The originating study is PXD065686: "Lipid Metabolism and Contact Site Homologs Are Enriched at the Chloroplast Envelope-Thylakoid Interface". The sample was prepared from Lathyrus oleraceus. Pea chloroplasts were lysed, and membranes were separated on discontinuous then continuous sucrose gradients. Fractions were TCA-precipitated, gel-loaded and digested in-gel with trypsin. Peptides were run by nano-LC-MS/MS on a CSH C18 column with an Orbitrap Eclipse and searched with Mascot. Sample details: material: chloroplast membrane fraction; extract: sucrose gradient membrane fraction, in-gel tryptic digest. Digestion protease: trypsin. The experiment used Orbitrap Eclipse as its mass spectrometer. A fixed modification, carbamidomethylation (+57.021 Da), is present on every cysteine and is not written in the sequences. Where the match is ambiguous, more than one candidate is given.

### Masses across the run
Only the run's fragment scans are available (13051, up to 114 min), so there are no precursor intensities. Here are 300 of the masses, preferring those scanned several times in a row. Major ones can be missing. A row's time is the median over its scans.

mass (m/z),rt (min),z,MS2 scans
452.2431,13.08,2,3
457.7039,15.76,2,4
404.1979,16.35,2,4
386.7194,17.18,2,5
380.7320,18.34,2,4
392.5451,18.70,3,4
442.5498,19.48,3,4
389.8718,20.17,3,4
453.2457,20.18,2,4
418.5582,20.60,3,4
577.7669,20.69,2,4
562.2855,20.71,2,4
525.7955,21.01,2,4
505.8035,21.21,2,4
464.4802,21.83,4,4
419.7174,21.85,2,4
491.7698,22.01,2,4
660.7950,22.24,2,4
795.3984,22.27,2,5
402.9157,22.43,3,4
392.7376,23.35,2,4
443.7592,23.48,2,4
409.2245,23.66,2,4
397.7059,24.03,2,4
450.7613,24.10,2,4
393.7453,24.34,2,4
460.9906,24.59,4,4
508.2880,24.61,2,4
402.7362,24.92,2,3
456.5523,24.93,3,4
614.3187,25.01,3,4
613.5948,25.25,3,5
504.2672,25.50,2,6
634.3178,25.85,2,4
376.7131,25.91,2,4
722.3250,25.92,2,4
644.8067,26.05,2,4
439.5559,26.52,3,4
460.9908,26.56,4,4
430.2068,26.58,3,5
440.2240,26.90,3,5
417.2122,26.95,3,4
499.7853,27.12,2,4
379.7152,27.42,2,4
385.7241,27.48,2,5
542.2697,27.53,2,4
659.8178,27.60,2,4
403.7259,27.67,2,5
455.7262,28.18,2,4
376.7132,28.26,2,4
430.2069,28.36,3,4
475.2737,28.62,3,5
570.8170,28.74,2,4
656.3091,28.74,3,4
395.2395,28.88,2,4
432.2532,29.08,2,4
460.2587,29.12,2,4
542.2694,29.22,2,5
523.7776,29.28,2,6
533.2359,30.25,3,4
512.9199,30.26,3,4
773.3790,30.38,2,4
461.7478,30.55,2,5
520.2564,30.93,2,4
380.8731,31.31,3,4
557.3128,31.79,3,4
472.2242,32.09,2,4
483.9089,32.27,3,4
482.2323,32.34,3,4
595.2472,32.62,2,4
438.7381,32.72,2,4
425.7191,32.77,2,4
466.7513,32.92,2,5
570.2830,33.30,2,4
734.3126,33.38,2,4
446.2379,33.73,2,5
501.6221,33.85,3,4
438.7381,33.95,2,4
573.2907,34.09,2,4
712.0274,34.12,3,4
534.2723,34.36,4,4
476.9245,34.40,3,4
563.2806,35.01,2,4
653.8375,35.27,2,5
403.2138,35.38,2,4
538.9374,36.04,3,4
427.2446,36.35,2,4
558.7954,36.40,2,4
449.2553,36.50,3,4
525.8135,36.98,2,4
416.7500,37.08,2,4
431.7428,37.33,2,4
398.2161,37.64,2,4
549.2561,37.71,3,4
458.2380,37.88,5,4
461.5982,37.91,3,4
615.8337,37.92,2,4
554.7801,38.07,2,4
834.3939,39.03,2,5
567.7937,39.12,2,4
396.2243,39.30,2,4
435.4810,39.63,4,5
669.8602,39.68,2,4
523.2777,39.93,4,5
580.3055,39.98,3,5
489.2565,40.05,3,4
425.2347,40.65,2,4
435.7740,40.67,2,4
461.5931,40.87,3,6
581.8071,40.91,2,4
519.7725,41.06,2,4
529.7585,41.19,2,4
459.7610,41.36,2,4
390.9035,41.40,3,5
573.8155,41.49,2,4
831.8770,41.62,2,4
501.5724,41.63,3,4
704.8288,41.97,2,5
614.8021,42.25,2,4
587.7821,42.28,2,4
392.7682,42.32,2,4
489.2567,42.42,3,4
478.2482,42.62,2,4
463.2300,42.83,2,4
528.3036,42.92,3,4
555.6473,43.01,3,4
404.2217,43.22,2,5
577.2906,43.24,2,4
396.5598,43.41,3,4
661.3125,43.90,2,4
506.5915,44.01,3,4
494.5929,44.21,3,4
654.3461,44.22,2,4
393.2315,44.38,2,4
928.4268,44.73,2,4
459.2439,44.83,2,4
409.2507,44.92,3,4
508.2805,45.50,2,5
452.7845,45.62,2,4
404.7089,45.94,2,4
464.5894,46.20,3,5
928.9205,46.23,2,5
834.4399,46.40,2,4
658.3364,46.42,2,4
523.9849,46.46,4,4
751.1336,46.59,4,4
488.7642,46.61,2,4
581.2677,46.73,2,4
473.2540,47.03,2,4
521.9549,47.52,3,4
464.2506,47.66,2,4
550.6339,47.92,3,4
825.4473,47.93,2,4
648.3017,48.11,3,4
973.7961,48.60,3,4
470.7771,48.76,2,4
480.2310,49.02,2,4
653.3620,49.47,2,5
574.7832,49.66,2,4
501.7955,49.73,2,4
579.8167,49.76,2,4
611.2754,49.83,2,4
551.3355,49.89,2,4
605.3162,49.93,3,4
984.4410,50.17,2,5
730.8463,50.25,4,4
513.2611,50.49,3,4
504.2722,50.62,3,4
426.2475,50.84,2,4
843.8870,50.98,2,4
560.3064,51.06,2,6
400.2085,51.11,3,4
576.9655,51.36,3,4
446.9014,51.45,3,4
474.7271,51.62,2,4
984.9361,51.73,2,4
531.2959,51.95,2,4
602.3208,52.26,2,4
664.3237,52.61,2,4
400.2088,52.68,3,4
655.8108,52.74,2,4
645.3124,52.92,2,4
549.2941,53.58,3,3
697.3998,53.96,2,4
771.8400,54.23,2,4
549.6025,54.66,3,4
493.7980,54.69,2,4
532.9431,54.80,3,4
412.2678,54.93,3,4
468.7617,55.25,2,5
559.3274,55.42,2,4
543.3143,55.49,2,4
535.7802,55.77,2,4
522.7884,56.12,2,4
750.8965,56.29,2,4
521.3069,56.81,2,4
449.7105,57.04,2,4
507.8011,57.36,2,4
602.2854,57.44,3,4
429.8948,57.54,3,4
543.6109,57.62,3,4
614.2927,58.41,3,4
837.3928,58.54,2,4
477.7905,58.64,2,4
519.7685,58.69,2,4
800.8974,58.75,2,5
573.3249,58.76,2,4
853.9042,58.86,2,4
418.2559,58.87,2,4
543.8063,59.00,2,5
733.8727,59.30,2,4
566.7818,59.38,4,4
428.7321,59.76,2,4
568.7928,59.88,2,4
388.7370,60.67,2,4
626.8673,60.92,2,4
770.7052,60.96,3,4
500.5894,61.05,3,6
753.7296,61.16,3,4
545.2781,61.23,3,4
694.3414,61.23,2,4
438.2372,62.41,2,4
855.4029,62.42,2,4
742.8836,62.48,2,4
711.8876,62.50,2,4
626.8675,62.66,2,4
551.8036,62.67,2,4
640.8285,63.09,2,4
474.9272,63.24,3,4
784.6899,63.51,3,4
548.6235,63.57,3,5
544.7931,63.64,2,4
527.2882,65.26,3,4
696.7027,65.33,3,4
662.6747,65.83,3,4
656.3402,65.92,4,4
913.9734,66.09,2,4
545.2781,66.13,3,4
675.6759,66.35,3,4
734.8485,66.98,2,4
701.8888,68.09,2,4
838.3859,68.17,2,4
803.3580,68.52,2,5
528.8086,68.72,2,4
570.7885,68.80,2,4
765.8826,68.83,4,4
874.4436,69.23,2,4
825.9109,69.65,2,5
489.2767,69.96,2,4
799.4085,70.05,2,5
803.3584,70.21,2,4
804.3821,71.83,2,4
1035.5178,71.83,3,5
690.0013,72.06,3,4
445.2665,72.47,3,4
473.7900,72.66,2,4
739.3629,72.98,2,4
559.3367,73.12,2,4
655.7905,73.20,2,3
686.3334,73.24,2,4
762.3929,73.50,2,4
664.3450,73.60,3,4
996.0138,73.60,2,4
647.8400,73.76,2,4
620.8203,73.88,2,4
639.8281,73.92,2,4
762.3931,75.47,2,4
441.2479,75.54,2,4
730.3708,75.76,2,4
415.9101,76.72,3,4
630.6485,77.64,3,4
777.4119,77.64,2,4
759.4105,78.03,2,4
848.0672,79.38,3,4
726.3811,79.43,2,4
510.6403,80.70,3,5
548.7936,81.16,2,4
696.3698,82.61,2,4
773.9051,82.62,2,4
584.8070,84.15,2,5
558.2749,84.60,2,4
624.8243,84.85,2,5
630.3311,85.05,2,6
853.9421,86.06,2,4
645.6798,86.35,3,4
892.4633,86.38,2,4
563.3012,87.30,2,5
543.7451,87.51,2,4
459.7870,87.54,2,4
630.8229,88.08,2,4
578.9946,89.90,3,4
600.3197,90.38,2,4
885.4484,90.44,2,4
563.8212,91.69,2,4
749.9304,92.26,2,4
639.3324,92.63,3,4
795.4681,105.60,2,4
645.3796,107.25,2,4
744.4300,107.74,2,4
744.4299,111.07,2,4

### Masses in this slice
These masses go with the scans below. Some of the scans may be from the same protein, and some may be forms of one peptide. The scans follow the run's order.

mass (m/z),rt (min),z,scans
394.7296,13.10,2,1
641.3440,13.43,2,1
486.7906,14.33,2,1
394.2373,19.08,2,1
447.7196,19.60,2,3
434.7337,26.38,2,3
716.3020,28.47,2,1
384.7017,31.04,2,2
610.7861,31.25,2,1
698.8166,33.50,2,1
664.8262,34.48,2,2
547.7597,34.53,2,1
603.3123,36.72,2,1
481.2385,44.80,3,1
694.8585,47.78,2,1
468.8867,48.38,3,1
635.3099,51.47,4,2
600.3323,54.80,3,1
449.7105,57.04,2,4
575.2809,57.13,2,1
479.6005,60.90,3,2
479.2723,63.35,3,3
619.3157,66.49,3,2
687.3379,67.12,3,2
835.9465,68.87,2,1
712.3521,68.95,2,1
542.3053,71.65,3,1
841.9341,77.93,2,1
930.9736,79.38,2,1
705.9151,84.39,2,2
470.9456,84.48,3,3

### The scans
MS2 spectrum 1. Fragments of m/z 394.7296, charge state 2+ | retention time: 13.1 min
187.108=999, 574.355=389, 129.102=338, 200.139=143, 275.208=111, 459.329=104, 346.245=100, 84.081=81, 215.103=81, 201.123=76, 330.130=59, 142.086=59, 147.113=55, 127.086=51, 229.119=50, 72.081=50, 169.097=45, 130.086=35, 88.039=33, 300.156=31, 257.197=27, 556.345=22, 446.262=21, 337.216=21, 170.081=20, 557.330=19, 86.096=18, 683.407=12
Candidate: DVDLAKK
Estimated confidence: 99%
From: Short-chain dehydrogenase TIC 32, chloroplastic (TIC32, Q6RVV4)
Fragment matches: immonium V = 72.081, immonium K-NH3 = 84.081, immonium L/I = 86.096, a1 = 88.039, y1-H2O = 129.102, y1-NH3 = 130.086, y1 = 147.113, a2 = 187.108, internal AK = 200.139, internal DL-CO = 201.123, b2 = 215.103, internal DL = 229.119, y2-H2O = 257.197, y2 = 275.208, internal DLA = 300.156, b3 = 330.130, y6 2+ = 337.216, y3 = 346.245, y4 = 459.329, y5-H2O = 556.345, y5-NH3 = 557.330, y5 = 574.355

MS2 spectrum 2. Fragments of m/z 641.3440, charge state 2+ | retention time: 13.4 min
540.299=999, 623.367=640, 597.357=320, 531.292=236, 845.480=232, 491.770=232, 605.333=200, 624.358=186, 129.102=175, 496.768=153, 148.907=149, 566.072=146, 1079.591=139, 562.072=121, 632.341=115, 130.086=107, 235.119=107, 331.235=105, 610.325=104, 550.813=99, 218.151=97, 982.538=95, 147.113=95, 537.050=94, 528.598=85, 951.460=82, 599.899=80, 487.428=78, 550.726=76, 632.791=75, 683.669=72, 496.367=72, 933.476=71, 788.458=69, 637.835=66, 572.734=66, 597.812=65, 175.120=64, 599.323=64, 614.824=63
Candidate: TTPHGKDVDLAK
Estimated confidence: 99%
From: Short-chain dehydrogenase TIC 32, chloroplastic (TIC32, Q6RVV4)
Fragment matches: y1-H2O = 129.102, y1-NH3 = 130.086, y1 = 147.113, y2 = 218.151, internal PH = 235.119, y3 = 331.235, y9 2+ = 491.770, y10-H2O 2+ = 531.292, y10 2+ = 540.299, precursor-H2O 2+ = 632.341, y7 = 788.458, y8 = 845.480, b9 = 951.460, y9 = 982.538, y10 = 1079.591

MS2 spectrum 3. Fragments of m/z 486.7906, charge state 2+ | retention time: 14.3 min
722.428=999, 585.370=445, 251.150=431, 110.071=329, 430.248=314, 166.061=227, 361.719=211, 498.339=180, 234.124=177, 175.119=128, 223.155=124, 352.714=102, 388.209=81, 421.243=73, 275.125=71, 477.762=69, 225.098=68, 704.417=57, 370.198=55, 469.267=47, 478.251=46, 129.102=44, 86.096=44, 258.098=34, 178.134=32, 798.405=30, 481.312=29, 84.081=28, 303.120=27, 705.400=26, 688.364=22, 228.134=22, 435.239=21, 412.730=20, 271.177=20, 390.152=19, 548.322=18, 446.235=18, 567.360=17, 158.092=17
Candidate: IHHSPILR
Estimated confidence: 99%
From: Uncharacterized protein (KIW84_031567, A0A9D5AVE4)
Fragment matches: immonium L/I = 86.096, immonium H = 110.071, y1-NH3 = 158.092, y1 = 175.119, a2 = 223.155, internal HS = 225.098, b2 = 251.150, y2-NH3 = 271.177, internal HH = 275.125, y6-H2O 2+ = 352.714, y6 2+ = 361.719, b3-H2O = 370.198, b3 = 388.209, y7-H2O 2+ = 421.243, y7 2+ = 430.248, y4-NH3 = 481.312, y4 = 498.339, y5-H2O = 567.360, y5 = 585.370, y6-H2O = 704.417, y6-NH3 = 705.400, y6 = 722.428

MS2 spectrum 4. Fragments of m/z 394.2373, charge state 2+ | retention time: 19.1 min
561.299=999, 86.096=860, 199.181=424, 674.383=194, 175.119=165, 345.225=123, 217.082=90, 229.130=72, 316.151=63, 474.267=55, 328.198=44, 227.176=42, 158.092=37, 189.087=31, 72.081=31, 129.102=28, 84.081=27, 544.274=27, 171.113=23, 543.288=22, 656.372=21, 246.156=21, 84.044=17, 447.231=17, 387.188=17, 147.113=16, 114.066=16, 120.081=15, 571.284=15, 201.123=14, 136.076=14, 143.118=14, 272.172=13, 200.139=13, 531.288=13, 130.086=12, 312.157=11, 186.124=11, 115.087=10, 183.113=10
Candidate: IISEVAR
Estimated confidence: 90%
From: Sulfoquinovosyl transferase sqd2 (KIW84_034248, A0A9D4XY39)
Fragment matches: immonium V = 72.081, immonium E-H2O = 84.044, immonium L/I = 86.096, internal VA-CO = 143.118, y1-NH3 = 158.092, internal VA = 171.113, y1 = 175.119, internal IS-H2O = 183.113, internal SE-CO = 189.087, a2 = 199.181, internal IS = 201.123, internal SE = 217.082, b2 = 227.176, y2-NH3 = 229.130, y2 = 246.156, internal SEV = 316.151, y3-NH3 = 328.198, y3 = 345.225, internal SEVA = 387.188, y4 = 474.267, y5-H2O = 543.288, y5-NH3 = 544.274, y5 = 561.299, y6-H2O = 656.372, y6 = 674.383

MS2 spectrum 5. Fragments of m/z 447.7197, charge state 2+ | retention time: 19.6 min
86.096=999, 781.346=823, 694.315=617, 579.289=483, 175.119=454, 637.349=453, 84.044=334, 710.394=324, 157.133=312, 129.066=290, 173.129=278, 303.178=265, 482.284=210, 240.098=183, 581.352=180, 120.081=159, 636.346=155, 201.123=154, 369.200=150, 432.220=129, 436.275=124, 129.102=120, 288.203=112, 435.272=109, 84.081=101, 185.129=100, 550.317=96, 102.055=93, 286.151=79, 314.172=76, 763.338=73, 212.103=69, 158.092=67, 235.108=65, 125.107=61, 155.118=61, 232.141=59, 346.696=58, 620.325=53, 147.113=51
Candidate: LSDFEQR
Estimated confidence: 99%
From: Thylakoid membrane protein slr0575 (KIW84_011567, A0A9D5BFD0)
Fragment matches: immonium E-H2O = 84.044, immonium L/I = 86.096, immonium E = 102.055, immonium F = 120.081, y1-NH3 = 158.092, a2 = 173.129, y1 = 175.119, b2 = 201.123, y2-NH3 = 286.151, y2 = 303.178, y3 = 432.220, y4 = 579.289, y5 = 694.315, y6-H2O = 763.338, y6 = 781.346
Likely co-fragmented peptide: ALEVIHGR (2+, m/z 447.76): b2 = 185.129, y2 = 232.141, b3 = 314.172, y3 = 369.200, y4 = 482.284, y5 = 581.352, y6 = 710.394

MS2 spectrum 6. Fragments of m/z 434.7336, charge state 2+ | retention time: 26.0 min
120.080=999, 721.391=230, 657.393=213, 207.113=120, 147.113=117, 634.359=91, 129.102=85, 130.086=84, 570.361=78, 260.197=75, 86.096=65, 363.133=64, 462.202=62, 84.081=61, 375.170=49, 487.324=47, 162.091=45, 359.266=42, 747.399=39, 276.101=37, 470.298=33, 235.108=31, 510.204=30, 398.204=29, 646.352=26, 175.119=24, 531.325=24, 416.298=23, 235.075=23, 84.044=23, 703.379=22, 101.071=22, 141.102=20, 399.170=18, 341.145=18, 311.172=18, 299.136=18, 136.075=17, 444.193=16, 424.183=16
Candidate: FSM[+15.9949]QVLK
Estimated confidence: 99%
From: Uncharacterized protein (KIW84_057316, A0A9D5ANP0)
Fragment matches: immonium Q-NH3 = 84.044, immonium K-NH3 = 84.081, immonium L/I = 86.096, immonium Q = 101.071, immonium F = 120.080, y1-H2O = 129.102, y1-NH3 = 130.086, y1 = 147.113, a2 = 207.113, internal SM[+15.9949] = 235.075, b2 = 235.108, y2 = 260.197, internal M[+15.9949]Q = 276.101, y3 = 359.266, internal SM[+15.9949]Q = 363.133, internal M[+15.9949]QV = 375.170, internal SM[+15.9949]QV = 462.202, y4-NH3 = 470.298, y4 = 487.324, b4 = 510.204, y5-CH4SO = 570.361, y5 = 634.359, y6-CH4SO = 657.393, y6-H2O = 703.379, y6 = 721.391

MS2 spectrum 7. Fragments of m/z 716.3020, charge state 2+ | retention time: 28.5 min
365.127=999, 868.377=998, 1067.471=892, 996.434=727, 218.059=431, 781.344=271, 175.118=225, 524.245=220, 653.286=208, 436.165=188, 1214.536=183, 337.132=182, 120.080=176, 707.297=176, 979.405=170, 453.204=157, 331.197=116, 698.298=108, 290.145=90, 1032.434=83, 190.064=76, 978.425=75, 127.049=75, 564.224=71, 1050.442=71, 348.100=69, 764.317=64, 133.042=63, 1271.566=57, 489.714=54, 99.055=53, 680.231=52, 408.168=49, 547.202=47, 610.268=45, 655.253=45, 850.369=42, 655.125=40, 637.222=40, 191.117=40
Candidate: CGFAQSQEAYDR
Estimated confidence: 99%
From: GST C-terminal domain-containing protein (KIW84_061748, A0A9D4W6N9)
Fragment matches: immonium F = 120.080, a1 = 133.042, y1 = 175.118, a2 = 190.064, b2 = 218.059, y2 = 290.145, a3 = 337.132, b3 = 365.127, a4 = 408.168, b4 = 436.165, y3 = 453.204, y8-H2O 2+ = 489.714, y4 = 524.245, b5 = 564.224, y5 = 653.286, precursor-H2O 2+ = 707.297, y6-NH3 = 764.317, y6 = 781.344, y7-H2O = 850.369, y7 = 868.377, y8-H2O = 978.425, y8 = 996.434, y9-NH3 = 1050.442, y9 = 1067.471, y10 = 1214.536, y11 = 1271.566

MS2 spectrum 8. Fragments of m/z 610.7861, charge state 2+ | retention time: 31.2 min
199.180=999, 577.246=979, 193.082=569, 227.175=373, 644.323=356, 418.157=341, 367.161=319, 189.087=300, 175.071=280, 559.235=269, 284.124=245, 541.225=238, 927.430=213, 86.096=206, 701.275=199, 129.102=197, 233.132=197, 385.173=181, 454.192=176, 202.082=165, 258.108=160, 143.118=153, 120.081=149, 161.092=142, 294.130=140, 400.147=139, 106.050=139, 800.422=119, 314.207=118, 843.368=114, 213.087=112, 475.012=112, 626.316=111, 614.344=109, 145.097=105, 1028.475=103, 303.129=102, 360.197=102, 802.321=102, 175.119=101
Candidate: LISNTDPN[+0.9840]ATSS
Estimated confidence: 95%
From: Thylakoid membrane protein slr0575 (KIW84_011567, A0A9D5BFD0)
Fragment matches: immonium L/I = 86.096, y1 = 106.050, internal TS-CO = 161.092, y2-H2O = 175.071, internal TS = 189.087, y2 = 193.082, a2 = 199.180, internal SN = 202.082, internal DP = 213.087, b2 = 227.175, internal PN[+0.9840]A = 284.124, y3 = 294.130, internal SNT = 303.129, b3 = 314.207, internal PN[+0.9840]AT = 385.173, internal SNTD = 418.157, y6-H2O = 559.235, y6 = 577.246, b6-H2O = 626.316, b6 = 644.323, b9 = 927.430

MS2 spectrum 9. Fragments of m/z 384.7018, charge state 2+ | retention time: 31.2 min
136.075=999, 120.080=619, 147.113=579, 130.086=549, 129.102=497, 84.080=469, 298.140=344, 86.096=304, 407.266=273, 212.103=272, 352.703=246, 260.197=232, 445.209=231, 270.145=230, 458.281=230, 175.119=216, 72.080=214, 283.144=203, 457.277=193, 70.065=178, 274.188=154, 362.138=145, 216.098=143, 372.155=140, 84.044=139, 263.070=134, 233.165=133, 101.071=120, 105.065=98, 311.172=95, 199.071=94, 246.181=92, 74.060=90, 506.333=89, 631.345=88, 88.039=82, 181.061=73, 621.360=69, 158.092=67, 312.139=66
Candidate: not identified

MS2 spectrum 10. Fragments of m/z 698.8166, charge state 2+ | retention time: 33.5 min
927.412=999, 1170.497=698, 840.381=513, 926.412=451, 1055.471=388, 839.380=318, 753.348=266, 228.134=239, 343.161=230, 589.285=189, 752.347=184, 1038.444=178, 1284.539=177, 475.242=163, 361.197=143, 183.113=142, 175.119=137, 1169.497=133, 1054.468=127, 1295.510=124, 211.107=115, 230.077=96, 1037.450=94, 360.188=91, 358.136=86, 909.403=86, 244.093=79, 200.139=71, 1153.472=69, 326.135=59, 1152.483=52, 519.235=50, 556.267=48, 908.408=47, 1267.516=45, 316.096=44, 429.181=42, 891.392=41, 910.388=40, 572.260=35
Candidate: INDQSSYNNWR
Estimated confidence: 99%
From: Short-chain dehydrogenase TIC 32, chloroplastic (TIC32, Q6RVV4)
Fragment matches: y1 = 175.119, a2 = 200.139, b2-NH3 = 211.107, b2 = 228.134, internal ND = 230.077, internal DQ = 244.093, b3-NH3 = 326.135, b3 = 343.161, internal NDQ = 358.136, y2 = 361.197, y3 = 475.242, y4-NH3 = 572.260, y4 = 589.285, y5 = 752.347, y6 = 839.380, y7-H2O = 908.408, y7 = 926.412, y8-NH3 = 1037.450, y8 = 1054.468, y9 = 1169.497

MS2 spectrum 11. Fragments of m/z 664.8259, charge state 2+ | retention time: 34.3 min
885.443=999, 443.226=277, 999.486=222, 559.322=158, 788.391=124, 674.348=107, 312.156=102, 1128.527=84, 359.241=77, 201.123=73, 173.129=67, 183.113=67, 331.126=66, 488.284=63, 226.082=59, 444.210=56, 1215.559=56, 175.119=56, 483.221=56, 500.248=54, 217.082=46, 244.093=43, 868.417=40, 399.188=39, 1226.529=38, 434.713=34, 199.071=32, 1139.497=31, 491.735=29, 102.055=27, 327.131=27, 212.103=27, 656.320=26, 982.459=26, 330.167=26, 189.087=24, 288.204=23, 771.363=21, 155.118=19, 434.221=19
Candidate: LSENPNDAEALR
Estimated confidence: 99%
From: Chloroplast lumen common family protein (KIW84_031785, A0A9D5B0S9)
Fragment matches: immonium E = 102.055, a2 = 173.129, y1 = 175.119, b2-H2O = 183.113, internal SE-CO = 189.087, internal SE-H2O = 199.071, b2 = 201.123, internal NP = 212.103, internal SE = 217.082, internal EN-H2O = 226.082, internal EN = 244.093, y2 = 288.204, b3-H2O = 312.156, internal PND = 327.131, b3 = 330.167, internal SEN = 331.126, y3 = 359.241, y8-H2O 2+ = 434.221, y8-NH3 2+ = 434.713, y8 2+ = 443.226, b4 = 444.210, y4 = 488.284, y9-NH3 2+ = 491.735, y9 2+ = 500.248, y5 = 559.322, precursor-NH3 2+ = 656.320, y6 = 674.348, y7-NH3 = 771.363, y7 = 788.391, y8-NH3 = 868.417, y8 = 885.443, y9-NH3 = 982.459, y9 = 999.486, y10 = 1128.527, y11 = 1215.559

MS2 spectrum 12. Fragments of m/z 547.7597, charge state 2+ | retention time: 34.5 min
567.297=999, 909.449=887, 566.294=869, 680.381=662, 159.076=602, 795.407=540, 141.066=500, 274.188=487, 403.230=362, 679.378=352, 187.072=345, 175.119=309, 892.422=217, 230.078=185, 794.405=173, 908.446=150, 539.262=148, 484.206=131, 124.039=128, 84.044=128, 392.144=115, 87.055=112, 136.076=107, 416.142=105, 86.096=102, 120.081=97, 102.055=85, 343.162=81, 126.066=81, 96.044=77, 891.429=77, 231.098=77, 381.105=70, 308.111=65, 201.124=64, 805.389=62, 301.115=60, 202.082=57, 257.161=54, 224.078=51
Candidate: GENDLYEVR
Estimated confidence: 99%
From: Thylakoid membrane protein slr0575 (KIW84_011567, A0A9D5BFD0)
Fragment matches: immonium E-H2O = 84.044, immonium L/I = 86.096, immonium N = 87.055, immonium E = 102.055, immonium Y = 136.076, a2 = 159.076, y1 = 175.119, b2 = 187.072, internal ND-CO = 202.082, internal ND = 230.078, y2-NH3 = 257.161, y2 = 274.188, b3 = 301.115, internal NDL = 343.162, y3 = 403.230, b4 = 416.142, y4 = 566.294, y5 = 679.378, y6 = 794.405, y7-NH3 = 891.429, y7 = 908.446

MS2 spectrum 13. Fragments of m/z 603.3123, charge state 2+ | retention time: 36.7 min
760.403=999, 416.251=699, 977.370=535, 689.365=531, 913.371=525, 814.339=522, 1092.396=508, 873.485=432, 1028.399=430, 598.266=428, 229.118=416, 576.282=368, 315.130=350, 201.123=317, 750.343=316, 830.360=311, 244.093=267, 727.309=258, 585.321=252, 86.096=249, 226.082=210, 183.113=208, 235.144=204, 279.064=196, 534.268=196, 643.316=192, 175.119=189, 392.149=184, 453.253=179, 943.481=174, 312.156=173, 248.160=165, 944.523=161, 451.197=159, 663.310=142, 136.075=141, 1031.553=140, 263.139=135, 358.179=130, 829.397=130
Candidate: SSSALALCPATK
Estimated confidence: 99%
From: DUF1499 domain-containing protein (KIW84_076473, A0A9D4VWN0)
Fragment matches: immonium L/I = 86.096, b3-H2O = 244.093, y2 = 248.160, b4-H2O = 315.130, y4 = 416.251, y5 = 576.282, y6 = 689.365, y7 = 760.403, y8 = 873.485, y9 = 944.523, y10 = 1031.553

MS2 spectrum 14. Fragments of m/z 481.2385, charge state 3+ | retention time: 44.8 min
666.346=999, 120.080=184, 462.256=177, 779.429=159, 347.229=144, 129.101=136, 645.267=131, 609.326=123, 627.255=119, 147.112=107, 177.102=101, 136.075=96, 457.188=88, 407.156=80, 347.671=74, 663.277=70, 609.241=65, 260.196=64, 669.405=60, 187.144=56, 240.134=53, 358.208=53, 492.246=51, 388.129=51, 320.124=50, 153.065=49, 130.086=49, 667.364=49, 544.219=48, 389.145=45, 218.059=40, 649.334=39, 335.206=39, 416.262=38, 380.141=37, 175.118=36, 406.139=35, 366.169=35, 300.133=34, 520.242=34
Candidate: EKCGSTLGFDSLK
Estimated confidence: 99%
From: Uncharacterized protein (KIW84_057316, A0A9D5ANP0)
Fragment matches: immonium F = 120.080, y1-H2O = 129.101, y1-NH3 = 130.086, y1 = 147.112, internal CG = 218.059, b2-H2O = 240.134, y2 = 260.196, internal GFD = 320.124, y3 = 347.229, internal CGST = 406.139, internal GFDS = 407.156, b4-H2O = 457.188, y4 = 462.256, b5-H2O = 544.219, y5 = 609.326, b6-H2O = 645.267, b6 = 663.277, y6 = 666.346, y7 = 779.429

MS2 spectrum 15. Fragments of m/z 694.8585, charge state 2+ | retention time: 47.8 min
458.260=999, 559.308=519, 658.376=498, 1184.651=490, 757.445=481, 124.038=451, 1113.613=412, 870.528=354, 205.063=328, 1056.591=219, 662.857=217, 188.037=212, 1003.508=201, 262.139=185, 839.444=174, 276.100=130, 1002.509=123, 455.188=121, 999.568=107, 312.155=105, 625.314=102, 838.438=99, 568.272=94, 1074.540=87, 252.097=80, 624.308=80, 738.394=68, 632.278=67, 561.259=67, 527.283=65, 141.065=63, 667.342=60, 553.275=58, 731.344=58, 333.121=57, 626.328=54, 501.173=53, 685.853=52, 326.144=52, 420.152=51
Candidate: GM[+15.9949]AGGELVVTPVDK
Estimated confidence: 99%
From: glutamate synthase (ferredoxin) (KIW84_032656, A0A9D4XTP6)
Fragment matches: b2-CH4SO = 141.065, b2 = 205.063, y2 = 262.139, b3 = 276.100, internal PVD = 312.155, b5-CH4SO = 326.144, b4 = 333.121, b6-CH4SO = 455.188, y4 = 458.260, b6-H2O = 501.173, y5 = 559.308, b7-CH4SO = 568.272, y6 = 658.376, precursor-CH4SO 2+ = 662.857, b8-CH4SO = 667.342, precursor-H2O 2+ = 685.853, b8 = 731.344, y7 = 757.445, y8 = 870.528, y9 = 999.568, y10 = 1056.591, y11 = 1113.613, y12 = 1184.651

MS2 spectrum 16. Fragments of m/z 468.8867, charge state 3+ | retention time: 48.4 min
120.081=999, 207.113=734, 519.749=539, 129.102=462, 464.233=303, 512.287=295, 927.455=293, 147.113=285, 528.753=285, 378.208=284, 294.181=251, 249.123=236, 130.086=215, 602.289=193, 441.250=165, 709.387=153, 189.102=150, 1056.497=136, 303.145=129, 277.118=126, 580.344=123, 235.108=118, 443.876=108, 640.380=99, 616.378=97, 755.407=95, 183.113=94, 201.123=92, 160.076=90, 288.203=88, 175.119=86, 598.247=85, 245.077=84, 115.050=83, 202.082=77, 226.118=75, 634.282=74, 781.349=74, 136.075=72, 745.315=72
Candidate: GGSFEGDDKAFFK
Estimated confidence: 99%
From: peptidylprolyl isomerase (KIW84_036278, A0A9D4Y465)
Fragment matches: b2 = 115.050, immonium F = 120.081, y1-H2O = 129.102, y1-NH3 = 130.086, y1 = 147.113, b3 = 202.082, internal SF-CO = 207.113, internal SF = 235.108, internal FE-CO = 249.123, internal FE = 277.118, y2 = 294.181, y6 2+ = 378.208, y3 = 441.250, y8 2+ = 464.233, y4 = 512.287, y9-H2O 2+ = 519.749, y9 2+ = 528.753, y10 2+ = 602.289, y5 = 640.380, y6 = 755.407, y8 = 927.455, y9 = 1056.497

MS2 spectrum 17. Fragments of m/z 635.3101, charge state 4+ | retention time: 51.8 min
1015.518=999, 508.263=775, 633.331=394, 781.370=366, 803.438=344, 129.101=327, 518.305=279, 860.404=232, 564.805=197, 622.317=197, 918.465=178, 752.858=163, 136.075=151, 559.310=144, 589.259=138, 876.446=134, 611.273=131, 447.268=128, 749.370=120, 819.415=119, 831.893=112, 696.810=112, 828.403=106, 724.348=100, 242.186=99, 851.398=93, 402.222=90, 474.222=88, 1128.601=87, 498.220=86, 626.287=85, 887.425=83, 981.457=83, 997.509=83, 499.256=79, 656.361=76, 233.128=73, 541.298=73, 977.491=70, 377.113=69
Candidate: unknown

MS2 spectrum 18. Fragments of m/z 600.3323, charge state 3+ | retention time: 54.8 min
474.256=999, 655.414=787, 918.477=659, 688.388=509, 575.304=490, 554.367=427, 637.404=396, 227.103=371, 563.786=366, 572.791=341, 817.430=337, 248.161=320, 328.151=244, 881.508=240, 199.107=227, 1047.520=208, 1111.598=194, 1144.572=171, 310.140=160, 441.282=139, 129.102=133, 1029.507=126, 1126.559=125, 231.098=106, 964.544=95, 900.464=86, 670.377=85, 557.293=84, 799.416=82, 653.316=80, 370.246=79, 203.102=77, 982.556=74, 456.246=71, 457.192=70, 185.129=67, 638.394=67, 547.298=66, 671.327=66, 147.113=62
Candidate: KQLALTPETELTPETK
Estimated confidence: 99%
From: Acyl carrier protein (KIW84_071016, A0A9D4ZVC3)
Fragment matches: y1-H2O = 129.102, y1 = 147.113, internal LA = 185.129, internal TP = 199.107, internal ET-CO = 203.102, internal PE = 227.103, internal ET = 231.098, y2 = 248.161, internal TPE-H2O = 310.140, internal TPE = 328.151, b3 = 370.246, b4 = 441.282, y4-H2O = 456.246, internal PETE = 457.192, y4 = 474.256, b10-H2O 2+ = 547.298, b5 = 554.367, y5-H2O = 557.293, y10-H2O 2+ = 563.786, y10 2+ = 572.791, y5 = 575.304, b6-H2O = 637.404, b6 = 655.414, y6-H2O = 670.377, internal PETELT = 671.327, y6 = 688.388, y7-H2O = 799.416, y7 = 817.430, b8 = 881.508, y8-H2O = 900.464, y8 = 918.477, b9-H2O = 964.544, b9 = 982.556, y9-H2O = 1029.507, y9 = 1047.520, b10 = 1111.598, y10-H2O = 1126.559, y10 = 1144.572

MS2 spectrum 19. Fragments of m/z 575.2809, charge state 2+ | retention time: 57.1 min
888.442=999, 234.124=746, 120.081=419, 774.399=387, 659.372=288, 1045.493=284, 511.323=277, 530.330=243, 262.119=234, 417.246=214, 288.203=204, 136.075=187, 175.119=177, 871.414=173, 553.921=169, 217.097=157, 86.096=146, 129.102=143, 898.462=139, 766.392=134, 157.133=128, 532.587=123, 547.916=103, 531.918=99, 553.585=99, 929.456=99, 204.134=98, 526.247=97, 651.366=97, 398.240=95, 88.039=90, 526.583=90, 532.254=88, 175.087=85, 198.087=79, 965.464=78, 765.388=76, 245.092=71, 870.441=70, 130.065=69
Candidate: NFNDEIELR
Estimated confidence: 99%
From: Altered inheritance of mitochondria protein 32 (KIW84_035263, A0A9D4Y389)
Fragment matches: immonium L/I = 86.096, immonium D = 88.039, immonium F = 120.081, y1 = 175.119, a2 = 234.124, b2-NH3 = 245.092, b2 = 262.119, y2 = 288.203, y3 = 417.246, y4 = 530.330, y5 = 659.372, y6 = 774.399, y7-NH3 = 871.414, y7 = 888.442

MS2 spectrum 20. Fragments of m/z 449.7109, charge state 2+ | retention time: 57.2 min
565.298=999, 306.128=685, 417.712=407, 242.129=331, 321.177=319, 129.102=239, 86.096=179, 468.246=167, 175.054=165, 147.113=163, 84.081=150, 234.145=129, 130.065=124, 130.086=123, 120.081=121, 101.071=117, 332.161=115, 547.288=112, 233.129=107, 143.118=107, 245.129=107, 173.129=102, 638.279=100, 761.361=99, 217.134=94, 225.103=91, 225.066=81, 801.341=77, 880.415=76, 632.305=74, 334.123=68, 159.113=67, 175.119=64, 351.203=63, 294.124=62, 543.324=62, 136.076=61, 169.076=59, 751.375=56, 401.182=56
Candidate: M[+15.9949]WPFSSK
Estimated confidence: 99%
From: Short-chain dehydrogenase TIC 32, chloroplastic (TIC32, Q6RVV4)
Fragment matches: immonium K-NH3 = 84.081, immonium F = 120.081, y1-H2O = 129.102, y1-NH3 = 130.086, y1 = 147.113, internal PF-CO = 217.134, y2 = 234.145, internal PF = 245.129, a2 = 306.128, y3 = 321.177, internal PFS = 332.161, b2 = 334.123, precursor-CH4SO 2+ = 417.712, y4 = 468.246, y5-H2O = 547.288, y5 = 565.298, y6 = 751.375

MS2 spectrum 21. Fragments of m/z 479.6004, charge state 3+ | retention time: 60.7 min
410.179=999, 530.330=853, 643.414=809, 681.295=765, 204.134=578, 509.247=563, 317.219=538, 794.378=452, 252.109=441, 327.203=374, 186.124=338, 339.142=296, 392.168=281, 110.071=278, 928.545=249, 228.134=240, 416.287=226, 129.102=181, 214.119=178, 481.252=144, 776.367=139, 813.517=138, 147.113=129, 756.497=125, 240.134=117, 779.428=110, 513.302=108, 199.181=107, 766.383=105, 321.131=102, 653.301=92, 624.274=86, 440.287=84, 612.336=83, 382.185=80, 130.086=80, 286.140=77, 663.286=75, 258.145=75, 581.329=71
Candidate: HNSAVN[+0.9840]GLINVIGK
Estimated confidence: 99%
From: Short-chain dehydrogenase TIC 32, chloroplastic (TIC32, Q6RVV4)
Fragment matches: immonium H = 110.071, y1-H2O = 129.102, y1-NH3 = 130.086, y1 = 147.113, y2-H2O = 186.124, y2 = 204.134, internal NV = 214.119, internal IN = 228.134, internal SAV-H2O = 240.134, b2 = 252.109, internal SAV = 258.145, internal AVN[+0.9840] = 286.140, y3 = 317.219, b3-H2O = 321.131, internal INV = 327.203, b3 = 339.142, a4 = 382.185, b4-H2O = 392.168, b4 = 410.179, y4 = 416.287, internal LINV = 440.287, a5 = 481.252, b5 = 509.247, y5-NH3 = 513.302, y5 = 530.330, b6 = 624.274, y6 = 643.414, a7 = 653.301, b7-H2O = 663.286, b7 = 681.295, y7 = 756.497, a8 = 766.383, b8-H2O = 776.367, b8 = 794.378, y8 = 813.517, y9 = 928.545

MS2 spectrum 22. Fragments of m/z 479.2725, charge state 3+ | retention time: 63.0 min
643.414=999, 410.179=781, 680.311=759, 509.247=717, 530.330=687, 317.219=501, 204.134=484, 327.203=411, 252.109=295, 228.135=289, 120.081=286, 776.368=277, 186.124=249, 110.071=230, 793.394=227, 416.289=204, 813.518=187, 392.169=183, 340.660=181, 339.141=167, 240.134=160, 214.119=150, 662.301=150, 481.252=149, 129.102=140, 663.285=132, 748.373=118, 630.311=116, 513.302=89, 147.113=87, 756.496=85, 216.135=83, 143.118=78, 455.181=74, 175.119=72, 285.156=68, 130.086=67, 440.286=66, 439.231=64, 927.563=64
Relative to scan 21, the neutral mass is about 0.98 Da lighter. Recurring here: that scan's y1, y2, y3, y4, y5, y6, y7 and y8. Moved by the same mass: scan 21's b7 to 680.311, b8 to 793.394, y9 to 927.563.
Candidate: HNSAVNGLINVIGK
Estimated confidence: 99%
From: Short-chain dehydrogenase TIC 32, chloroplastic (TIC32, Q6RVV4)
Fragment matches: immonium H = 110.071, y1-H2O = 129.102, y1-NH3 = 130.086, y1 = 147.113, y2-H2O = 186.124, y2 = 204.134, internal VN = 214.119, internal IN = 228.135, b2 = 252.109, internal AVN = 285.156, y3 = 317.219, internal INV = 327.203, b3 = 339.141, b7 2+ = 340.660, b4-H2O = 392.169, b4 = 410.179, y4 = 416.289, internal LINV = 440.286, a5 = 481.252, b5 = 509.247, y5-NH3 = 513.302, y5 = 530.330, y6 = 643.414, b7-H2O = 662.301, b7-NH3 = 663.285, b7 = 680.311, y7 = 756.496, b8-NH3 = 776.368, b8 = 793.394, y8 = 813.518, y9 = 927.563

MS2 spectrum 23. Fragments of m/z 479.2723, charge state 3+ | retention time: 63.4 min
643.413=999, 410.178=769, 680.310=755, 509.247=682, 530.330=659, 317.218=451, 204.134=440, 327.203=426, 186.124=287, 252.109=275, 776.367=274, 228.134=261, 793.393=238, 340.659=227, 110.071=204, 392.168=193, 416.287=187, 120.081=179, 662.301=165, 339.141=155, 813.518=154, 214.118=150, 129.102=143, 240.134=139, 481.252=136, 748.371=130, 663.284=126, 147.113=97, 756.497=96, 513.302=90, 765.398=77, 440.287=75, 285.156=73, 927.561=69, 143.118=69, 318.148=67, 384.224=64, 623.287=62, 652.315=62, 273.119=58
The same precursor as scan 22 and at about the same time. Recurring here: that scan's y2, y3, y4, y5, y6, y7, y8 and y9.
Candidate: HNSAVNGLINVIGK
Estimated confidence: 99%
From: Short-chain dehydrogenase TIC 32, chloroplastic (TIC32, Q6RVV4)
Fragment matches: immonium H = 110.071, y1-H2O = 129.102, y1 = 147.113, y2-H2O = 186.124, y2 = 204.134, internal VN = 214.118, internal IN = 228.134, b2 = 252.109, internal NSA = 273.119, internal AVN = 285.156, y3 = 317.218, internal INV = 327.203, b3 = 339.141, b7 2+ = 340.659, internal VNGL = 384.224, b4-H2O = 392.168, b4 = 410.178, y4 = 416.287, internal LINV = 440.287, a5 = 481.252, b5 = 509.247, y5-NH3 = 513.302, y5 = 530.330, b6 = 623.287, y6 = 643.413, a7 = 652.315, b7-H2O = 662.301, b7-NH3 = 663.284, b7 = 680.310, y7 = 756.497, a8 = 765.398, b8-NH3 = 776.367, b8 = 793.393, y8 = 813.518, y9 = 927.561

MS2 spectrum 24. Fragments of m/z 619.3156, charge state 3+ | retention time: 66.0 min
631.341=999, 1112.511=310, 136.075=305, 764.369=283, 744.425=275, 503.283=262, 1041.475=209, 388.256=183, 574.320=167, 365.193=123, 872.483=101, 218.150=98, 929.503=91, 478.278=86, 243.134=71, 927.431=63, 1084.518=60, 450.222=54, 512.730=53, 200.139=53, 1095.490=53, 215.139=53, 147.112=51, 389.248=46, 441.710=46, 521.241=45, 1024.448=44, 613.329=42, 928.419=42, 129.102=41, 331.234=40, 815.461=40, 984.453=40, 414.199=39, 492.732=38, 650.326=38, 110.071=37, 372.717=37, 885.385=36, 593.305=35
Candidate: SCKLYTSSGRNVADVAK
Estimated confidence: 50%
Other candidates: none of these, 50%
From: Fe2OG dioxygenase domain-containing protein (KIW84_036186, A0A9D4Y5X9), if the peptide is right
Fragment matches: y1-H2O = 129.102, immonium Y = 136.075, y1 = 147.112, y2-H2O = 200.139, y2 = 218.150, b9 2+ = 492.732, y5 = 503.283, y8 = 872.483, b8 = 927.431, y9 = 929.503, b9 = 984.453

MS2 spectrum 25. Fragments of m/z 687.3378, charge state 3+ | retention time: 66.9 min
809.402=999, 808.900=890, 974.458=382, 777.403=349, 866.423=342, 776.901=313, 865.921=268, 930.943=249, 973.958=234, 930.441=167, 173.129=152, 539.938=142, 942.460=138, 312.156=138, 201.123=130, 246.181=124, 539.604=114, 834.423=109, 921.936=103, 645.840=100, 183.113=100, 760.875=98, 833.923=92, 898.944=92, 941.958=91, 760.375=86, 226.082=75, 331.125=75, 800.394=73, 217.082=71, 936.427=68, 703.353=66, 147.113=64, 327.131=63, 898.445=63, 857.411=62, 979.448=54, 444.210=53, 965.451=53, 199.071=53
Compared with scan 11, this peptide measures about 731.35 Da heavier. Recurring here: scan 11's b2 and b4. Moved by the same mass, divided by the ion's charge: that scan's y8 2+ to 808.900 (y14 2+ here), y9 2+ to 865.921 (y15 2+ here).
Candidate: LSENPNDAEALRDLM[+15.9949]EVK
Estimated confidence: 99%
From: Chloroplast lumen common family protein (KIW84_031785, A0A9D5B0S9)
Fragment matches: y1 = 147.113, a2 = 173.129, b2-H2O = 183.113, internal SE-H2O = 199.071, b2 = 201.123, internal SE = 217.082, y2 = 246.181, b3-H2O = 312.156, internal PND = 327.131, internal SEN = 331.125, b4 = 444.210, y11 2+ = 645.840, y12 2+ = 703.353, y13 2+ = 760.375, b14-H2O 2+ = 760.875, y14-CH4SO 2+ = 776.901, y14-CH4SO 2+ isotope = 777.403, y14-NH3 2+ = 800.394, y14 2+ = 808.900, y14 2+ isotope = 809.402, y15-CH4SO 2+ = 833.923, y15-CH4SO 2+ isotope = 834.423, y15-NH3 2+ = 857.411, y15 2+ = 865.921, y15 2+ isotope = 866.423, y16-CH4SO 2+ = 898.445, y16-CH4SO 2+ isotope = 898.944, y16-NH3 2+ = 921.936, y16 2+ = 930.441, y16 2+ isotope = 930.943, y17-CH4SO 2+ = 941.958, y17-CH4SO 2+ isotope = 942.460, y17-NH3 2+ = 965.451, y17 2+ = 973.958, y17 2+ isotope = 974.458

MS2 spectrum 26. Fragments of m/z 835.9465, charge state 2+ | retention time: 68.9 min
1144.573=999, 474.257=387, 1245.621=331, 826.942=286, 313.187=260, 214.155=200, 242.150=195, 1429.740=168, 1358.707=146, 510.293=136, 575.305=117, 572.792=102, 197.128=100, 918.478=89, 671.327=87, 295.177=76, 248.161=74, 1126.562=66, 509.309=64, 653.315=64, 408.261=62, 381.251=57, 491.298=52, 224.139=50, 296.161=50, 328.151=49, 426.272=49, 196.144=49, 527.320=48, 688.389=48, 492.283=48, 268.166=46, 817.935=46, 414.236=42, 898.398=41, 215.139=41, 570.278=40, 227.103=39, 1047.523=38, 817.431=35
Against scan 18, the neutral mass is about 128.10 Da lighter. Shared peaks include that scan's y4, y5, y6, y7, y8, y9, y10 and y10 2+. Moved by the same mass: that scan's b3 to 242.150 (b2 here), b4 to 313.187 (b3 here), b5 to 426.272 (b4 here), b6 to 527.320 (b5 here).
Candidate: QLALTPETELTPETK
Estimated confidence: 99%
From: Acyl carrier protein (KIW84_071016, A0A9D4ZVC3)
Fragment matches: internal LT-H2O = 197.128, a2 = 214.155, internal LT = 215.139, b2-H2O = 224.139, internal PE = 227.103, b2 = 242.150, y2 = 248.161, b3-H2O = 295.177, b3-NH3 = 296.161, b3 = 313.187, internal TPE = 328.151, b4-H2O = 408.261, b4 = 426.272, y4 = 474.257, b5-H2O = 509.309, b5-NH3 = 510.293, b5 = 527.320, internal PETEL = 570.278, y10 2+ = 572.792, y5 = 575.305, internal PETELT = 671.327, y6 = 688.389, y7 = 817.431, precursor-H2O 2+ = 826.942, y8 = 918.478, y9 = 1047.523, y10-H2O = 1126.562, y10 = 1144.573, y11 = 1245.621, y12 = 1358.707, y13 = 1429.740

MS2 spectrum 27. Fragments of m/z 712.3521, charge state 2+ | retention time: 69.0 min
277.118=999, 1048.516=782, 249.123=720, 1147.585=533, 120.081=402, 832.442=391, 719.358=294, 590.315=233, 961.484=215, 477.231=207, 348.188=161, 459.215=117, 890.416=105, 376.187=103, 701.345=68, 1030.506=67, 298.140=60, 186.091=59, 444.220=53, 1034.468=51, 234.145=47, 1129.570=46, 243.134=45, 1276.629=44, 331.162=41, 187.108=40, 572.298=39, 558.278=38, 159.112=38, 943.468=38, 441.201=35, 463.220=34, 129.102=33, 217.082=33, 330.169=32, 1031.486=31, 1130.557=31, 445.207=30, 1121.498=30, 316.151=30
Candidate: FEVSELEIENSK
Estimated confidence: 99%
From: Translocon at the outer membrane of chloroplasts 64 (TOC64, Q9MUK5)
Fragment matches: immonium F = 120.081, y1-H2O = 129.102, internal VS-CO = 159.112, internal VS = 187.108, internal SE = 217.082, y2 = 234.145, internal EL = 243.134, a2 = 249.123, b2 = 277.118, internal EVS-H2O = 298.140, internal EVS = 316.151, internal SEL = 330.169, y3-NH3 = 331.162, y3 = 348.188, b3 = 376.187, b4-H2O = 445.207, b4 = 463.220, y4 = 477.231, y5 = 590.315, y6-H2O = 701.345, y6 = 719.358, y7 = 832.442, y8-H2O = 943.468, y8 = 961.484, y9-H2O = 1030.506, y9-NH3 = 1031.486, y9 = 1048.516, y10-H2O = 1129.570, y10-NH3 = 1130.557, y10 = 1147.585, y11 = 1276.629

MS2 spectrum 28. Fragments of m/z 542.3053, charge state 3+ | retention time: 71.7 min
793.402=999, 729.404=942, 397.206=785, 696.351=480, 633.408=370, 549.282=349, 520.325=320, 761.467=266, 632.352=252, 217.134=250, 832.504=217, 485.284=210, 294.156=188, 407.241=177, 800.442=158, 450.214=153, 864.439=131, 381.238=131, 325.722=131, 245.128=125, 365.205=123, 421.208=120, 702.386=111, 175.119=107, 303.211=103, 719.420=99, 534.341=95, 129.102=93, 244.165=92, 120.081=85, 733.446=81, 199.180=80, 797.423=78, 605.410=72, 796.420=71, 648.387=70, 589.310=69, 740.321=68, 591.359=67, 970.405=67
Candidate: VGHILLQAPFVM[+15.9949]QR
Estimated confidence: 99%
From: Translocon at the outer membrane of chloroplasts 64 (TOC64, Q9MUK5)
Fragment matches: immonium F = 120.081, a2 = 129.102, y1 = 175.119, internal PF-CO = 217.134, internal PF = 245.128, b3 = 294.156, y6-CH4SO 2+ = 365.205, b7 2+ = 381.238, y6 2+ = 397.206, b4 = 407.241, y3 = 450.214, y4-CH4SO = 485.284, b5 = 520.325, y4 = 549.282, a6 = 605.410, y5-CH4SO = 632.352, b6 = 633.408, y5 = 696.351, y6-CH4SO = 729.404, b7 = 761.467, y6 = 793.402, y7-CH4SO = 800.442, b8 = 832.504, y7 = 864.439

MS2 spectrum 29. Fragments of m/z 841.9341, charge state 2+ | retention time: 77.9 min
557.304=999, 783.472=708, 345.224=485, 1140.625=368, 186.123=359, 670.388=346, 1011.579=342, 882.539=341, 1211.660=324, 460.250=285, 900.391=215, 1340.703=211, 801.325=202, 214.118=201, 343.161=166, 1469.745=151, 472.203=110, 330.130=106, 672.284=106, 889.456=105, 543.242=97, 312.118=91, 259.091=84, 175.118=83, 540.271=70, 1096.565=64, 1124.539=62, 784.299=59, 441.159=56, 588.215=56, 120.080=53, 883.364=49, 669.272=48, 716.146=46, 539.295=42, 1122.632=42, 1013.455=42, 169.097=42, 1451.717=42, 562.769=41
Candidate: NVEEAEEVILPN[+0.9840]GIR
Estimated confidence: 99%
From: peptidylprolyl isomerase (KIW84_070097, A0A9D4ZTX9)
Fragment matches: y1 = 175.118, a2 = 186.123, b2 = 214.118, internal EE = 259.091, internal EEA-H2O = 312.118, internal EEA = 330.130, b3 = 343.161, y3 = 345.224, y4 = 460.250, b4 = 472.203, y5-NH3 = 540.271, b5 = 543.242, y5 = 557.304, y6 = 670.388, b6 = 672.284, y7 = 783.472, b7-NH3 = 784.299, b7 = 801.325, y8 = 882.539, b8-NH3 = 883.364, b8 = 900.391, y9 = 1011.579, y10 = 1140.625, y11 = 1211.660, y12 = 1340.703, y13 = 1469.745

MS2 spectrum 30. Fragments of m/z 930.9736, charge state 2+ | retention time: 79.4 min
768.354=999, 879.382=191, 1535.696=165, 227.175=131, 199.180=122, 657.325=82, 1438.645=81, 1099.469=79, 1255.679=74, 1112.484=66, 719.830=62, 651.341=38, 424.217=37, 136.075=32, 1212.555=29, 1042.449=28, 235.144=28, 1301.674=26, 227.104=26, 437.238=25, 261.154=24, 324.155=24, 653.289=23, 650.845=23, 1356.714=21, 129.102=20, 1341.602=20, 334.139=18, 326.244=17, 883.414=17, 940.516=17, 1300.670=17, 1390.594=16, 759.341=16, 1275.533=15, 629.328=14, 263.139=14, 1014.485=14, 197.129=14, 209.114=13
Candidate: IIVPPELGYPENDYNK
Estimated confidence: 99%
From: peptidylprolyl isomerase (KIW84_036278, A0A9D4Y465)
Fragment matches: y1-H2O = 129.102, immonium Y = 136.075, internal VP = 197.129, a2 = 199.180, internal PE = 227.104, b2 = 227.175, y2 = 261.154, internal PPE = 324.155, b3 = 326.244, y3 = 424.217, internal PPEL = 437.238, y5 = 653.289, internal PPELGY = 657.325, y12 2+ = 719.830, y13-H2O 2+ = 759.341, y13 2+ = 768.354, y7 = 879.382, y8 = 1042.449, y9 = 1099.469, y10 = 1212.555, y11 = 1341.602, y12 = 1438.645, y13 = 1535.696

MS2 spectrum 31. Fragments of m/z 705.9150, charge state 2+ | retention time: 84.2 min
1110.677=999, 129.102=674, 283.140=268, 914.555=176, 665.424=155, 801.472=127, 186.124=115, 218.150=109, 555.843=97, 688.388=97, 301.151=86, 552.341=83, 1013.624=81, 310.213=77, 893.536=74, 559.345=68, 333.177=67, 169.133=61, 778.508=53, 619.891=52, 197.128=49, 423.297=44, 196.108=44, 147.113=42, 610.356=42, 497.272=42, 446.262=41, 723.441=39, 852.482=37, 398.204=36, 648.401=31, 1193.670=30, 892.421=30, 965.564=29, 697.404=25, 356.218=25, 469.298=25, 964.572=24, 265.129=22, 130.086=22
Candidate: DGKPVLIELIDAK
Estimated confidence: 99%
From: dihydrolipoyl dehydrogenase (KIW84_040884, A0A9D4X8H0)
Fragment matches: y1-H2O = 129.102, y1-NH3 = 130.086, y1 = 147.113, internal PV-CO = 169.133, internal GK = 186.124, internal PV = 197.128, y2 = 218.150, b3-H2O = 283.140, b3 = 301.151, internal PVL = 310.213, y3 = 333.177, internal LIE = 356.218, b4 = 398.204, internal PVLI = 423.297, y4 = 446.262, b5 = 497.272, internal PVLIE = 552.341, y10 2+ = 555.843, y5 = 559.345, b6 = 610.356, y11 2+ = 619.891, y12 2+ = 648.401, internal PVLIEL = 665.424, y6 = 688.388, precursor-NH3 2+ = 697.404, b7 = 723.441, y7 = 801.472, b8 = 852.482, y8 = 914.555, b9 = 965.564, y9 = 1013.624, y10 = 1110.677, b11 = 1193.670

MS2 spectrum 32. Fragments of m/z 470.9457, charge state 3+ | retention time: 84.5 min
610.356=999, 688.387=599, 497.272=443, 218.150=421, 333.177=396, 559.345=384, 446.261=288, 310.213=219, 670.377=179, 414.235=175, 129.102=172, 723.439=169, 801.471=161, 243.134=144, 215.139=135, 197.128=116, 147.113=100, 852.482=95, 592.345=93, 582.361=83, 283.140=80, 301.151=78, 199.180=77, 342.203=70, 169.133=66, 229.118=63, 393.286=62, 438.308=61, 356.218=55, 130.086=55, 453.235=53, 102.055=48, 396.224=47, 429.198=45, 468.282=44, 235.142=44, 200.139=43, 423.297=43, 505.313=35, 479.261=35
Same neutral mass as scan 31, in a different charge state and at about the same time. Shared peaks include that scan's b8, y1, y2, y3, y4, y5, y6 and y7.
Candidate: DGKPVLIELIDAK
Estimated confidence: 99%
From: dihydrolipoyl dehydrogenase (KIW84_040884, A0A9D4X8H0)
Fragment matches: immonium E = 102.055, y1-H2O = 129.102, y1-NH3 = 130.086, y1 = 147.113, internal PV-CO = 169.133, internal PV = 197.128, y2-H2O = 200.139, internal IE-CO = 215.139, y2 = 218.150, internal ID = 229.118, internal IE = 243.134, b3-H2O = 283.140, b3 = 301.151, internal PVL = 310.213, y3 = 333.177, internal LID = 342.203, internal LIE = 356.218, internal PVLI = 423.297, internal KPVL = 438.308, y4 = 446.261, b5-H2O = 479.261, b5 = 497.272, y5 = 559.345, a6 = 582.361, b6-H2O = 592.345, b6 = 610.356, y6-H2O = 670.377, y6 = 688.387, b7 = 723.439, y7 = 801.471, b8 = 852.482

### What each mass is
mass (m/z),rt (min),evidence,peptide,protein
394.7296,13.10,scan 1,DVDLAKK,TIC32
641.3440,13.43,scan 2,TTPHGKDVDLAK,TIC32
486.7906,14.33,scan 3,IHHSPILR,Uncharacterized protein (A0A9D5AVE4)
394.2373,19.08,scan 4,IISEVAR,Sulfoquinovosyl transferase sqd2 (A0A9D4XY39)
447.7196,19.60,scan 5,LSDFEQR,Thylakoid membrane protein slr0575 (A0A9D5BFD0)
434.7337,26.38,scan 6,FSM[+15.9949]QVLK,Uncharacterized protein (A0A9D5ANP0)
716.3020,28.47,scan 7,CGFAQSQEAYDR,GST C-terminal domain-containing protein (A0A9D4W6N9)
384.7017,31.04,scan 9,not assigned,-
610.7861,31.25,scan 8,LISNTDPN[+0.9840]ATSS,Thylakoid membrane protein slr0575 (A0A9D5BFD0)
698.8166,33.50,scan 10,INDQSSYNNWR,TIC32
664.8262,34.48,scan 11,LSENPNDAEALR,Chloroplast lumen common family protein (A0A9D5B0S9)
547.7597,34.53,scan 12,GENDLYEVR,Thylakoid membrane protein slr0575 (A0A9D5BFD0)
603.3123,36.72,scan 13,SSSALALCPATK,DUF1499 domain-containing protein (A0A9D4VWN0)
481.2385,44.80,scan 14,EKCGSTLGFDSLK,Uncharacterized protein (A0A9D5ANP0)
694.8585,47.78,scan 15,GM[+15.9949]AGGELVVTPVDK,glutamate synthase (ferredoxin) (A0A9D4XTP6)
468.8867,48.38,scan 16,GGSFEGDDKAFFK,peptidylprolyl isomerase (A0A9D4Y465)
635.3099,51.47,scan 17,not assigned,-
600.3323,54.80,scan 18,KQLALTPETELTPETK,Acyl carrier protein (A0A9D4ZVC3)
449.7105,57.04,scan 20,M[+15.9949]WPFSSK,TIC32
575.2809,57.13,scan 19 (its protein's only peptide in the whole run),NFNDEIELR,Altered inheritance of mitochondria protein 32 (A0A9D4Y389) (rests on one peptide)
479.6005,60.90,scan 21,HNSAVN[+0.9840]GLINVIGK,TIC32
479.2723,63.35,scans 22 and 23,HNSAVNGLINVIGK,TIC32
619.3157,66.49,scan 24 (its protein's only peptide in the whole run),SCKLYTSSGRNVADVAK (uncertain),"Fe2OG dioxygenase domain-containing protein (A0A9D4Y5X9), if the peptide is right (rests on one peptide)"
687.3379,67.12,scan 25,LSENPNDAEALRDLM[+15.9949]EVK,Chloroplast lumen common family protein (A0A9D5B0S9)
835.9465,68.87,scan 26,QLALTPETELTPETK,Acyl carrier protein (A0A9D4ZVC3)
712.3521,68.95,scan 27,FEVSELEIENSK,TOC64
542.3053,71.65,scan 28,VGHILLQAPFVM[+15.9949]QR,TOC64
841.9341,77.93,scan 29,NVEEAEEVILPN[+0.9840]GIR,peptidylprolyl isomerase (A0A9D4ZTX9)
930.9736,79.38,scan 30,IIVPPELGYPENDYNK,peptidylprolyl isomerase (A0A9D4Y465)
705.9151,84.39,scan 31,DGKPVLIELIDAK,dihydrolipoyl dehydrogenase (A0A9D4X8H0)
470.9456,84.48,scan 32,DGKPVLIELIDAK,dihydrolipoyl dehydrogenase (A0A9D4X8H0)

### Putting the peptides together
- Scans 1, 2, 10, 20, 21, 22 and 23: 5 peptides of Short-chain dehydrogenase TIC 32, chloroplastic (TIC32, Q6RVV4). These scans cover residues 1-7, 187-197, 241-254 and 292-304 of its 316 residues.
- Scans 5, 8 and 12: 3 peptides of Thylakoid membrane protein slr0575 (KIW84_011567, A0A9D5BFD0). These scans cover residues 277-283 and 302-322 of its 322 residues.
- Scans 6 and 14: 2 peptides of Uncharacterized protein (KIW84_057316, A0A9D5ANP0). These scans cover residues 156-162 and 341-353 of its 493 residues.
- Scans 11 and 25: 2 peptides of Chloroplast lumen common family protein (KIW84_031785, A0A9D5B0S9). These scans cover residues 138-155 of its 357 residues.
- Scans 16 and 30: 2 peptides of peptidylprolyl isomerase (KIW84_036278, A0A9D4Y465). These scans cover residues 138-150 and 177-192 of its 232 residues.
- Scans 18 and 26: 2 peptides of Acyl carrier protein (KIW84_071016, A0A9D4ZVC3). These scans cover residues 72-87 of its 141 residues.
- Scans 27 and 28: 2 peptides of Translocon at the outer membrane of chloroplasts 64 (TOC64, Q9MUK5). These scans cover residues 218-231 and 345-356 of its 593 residues.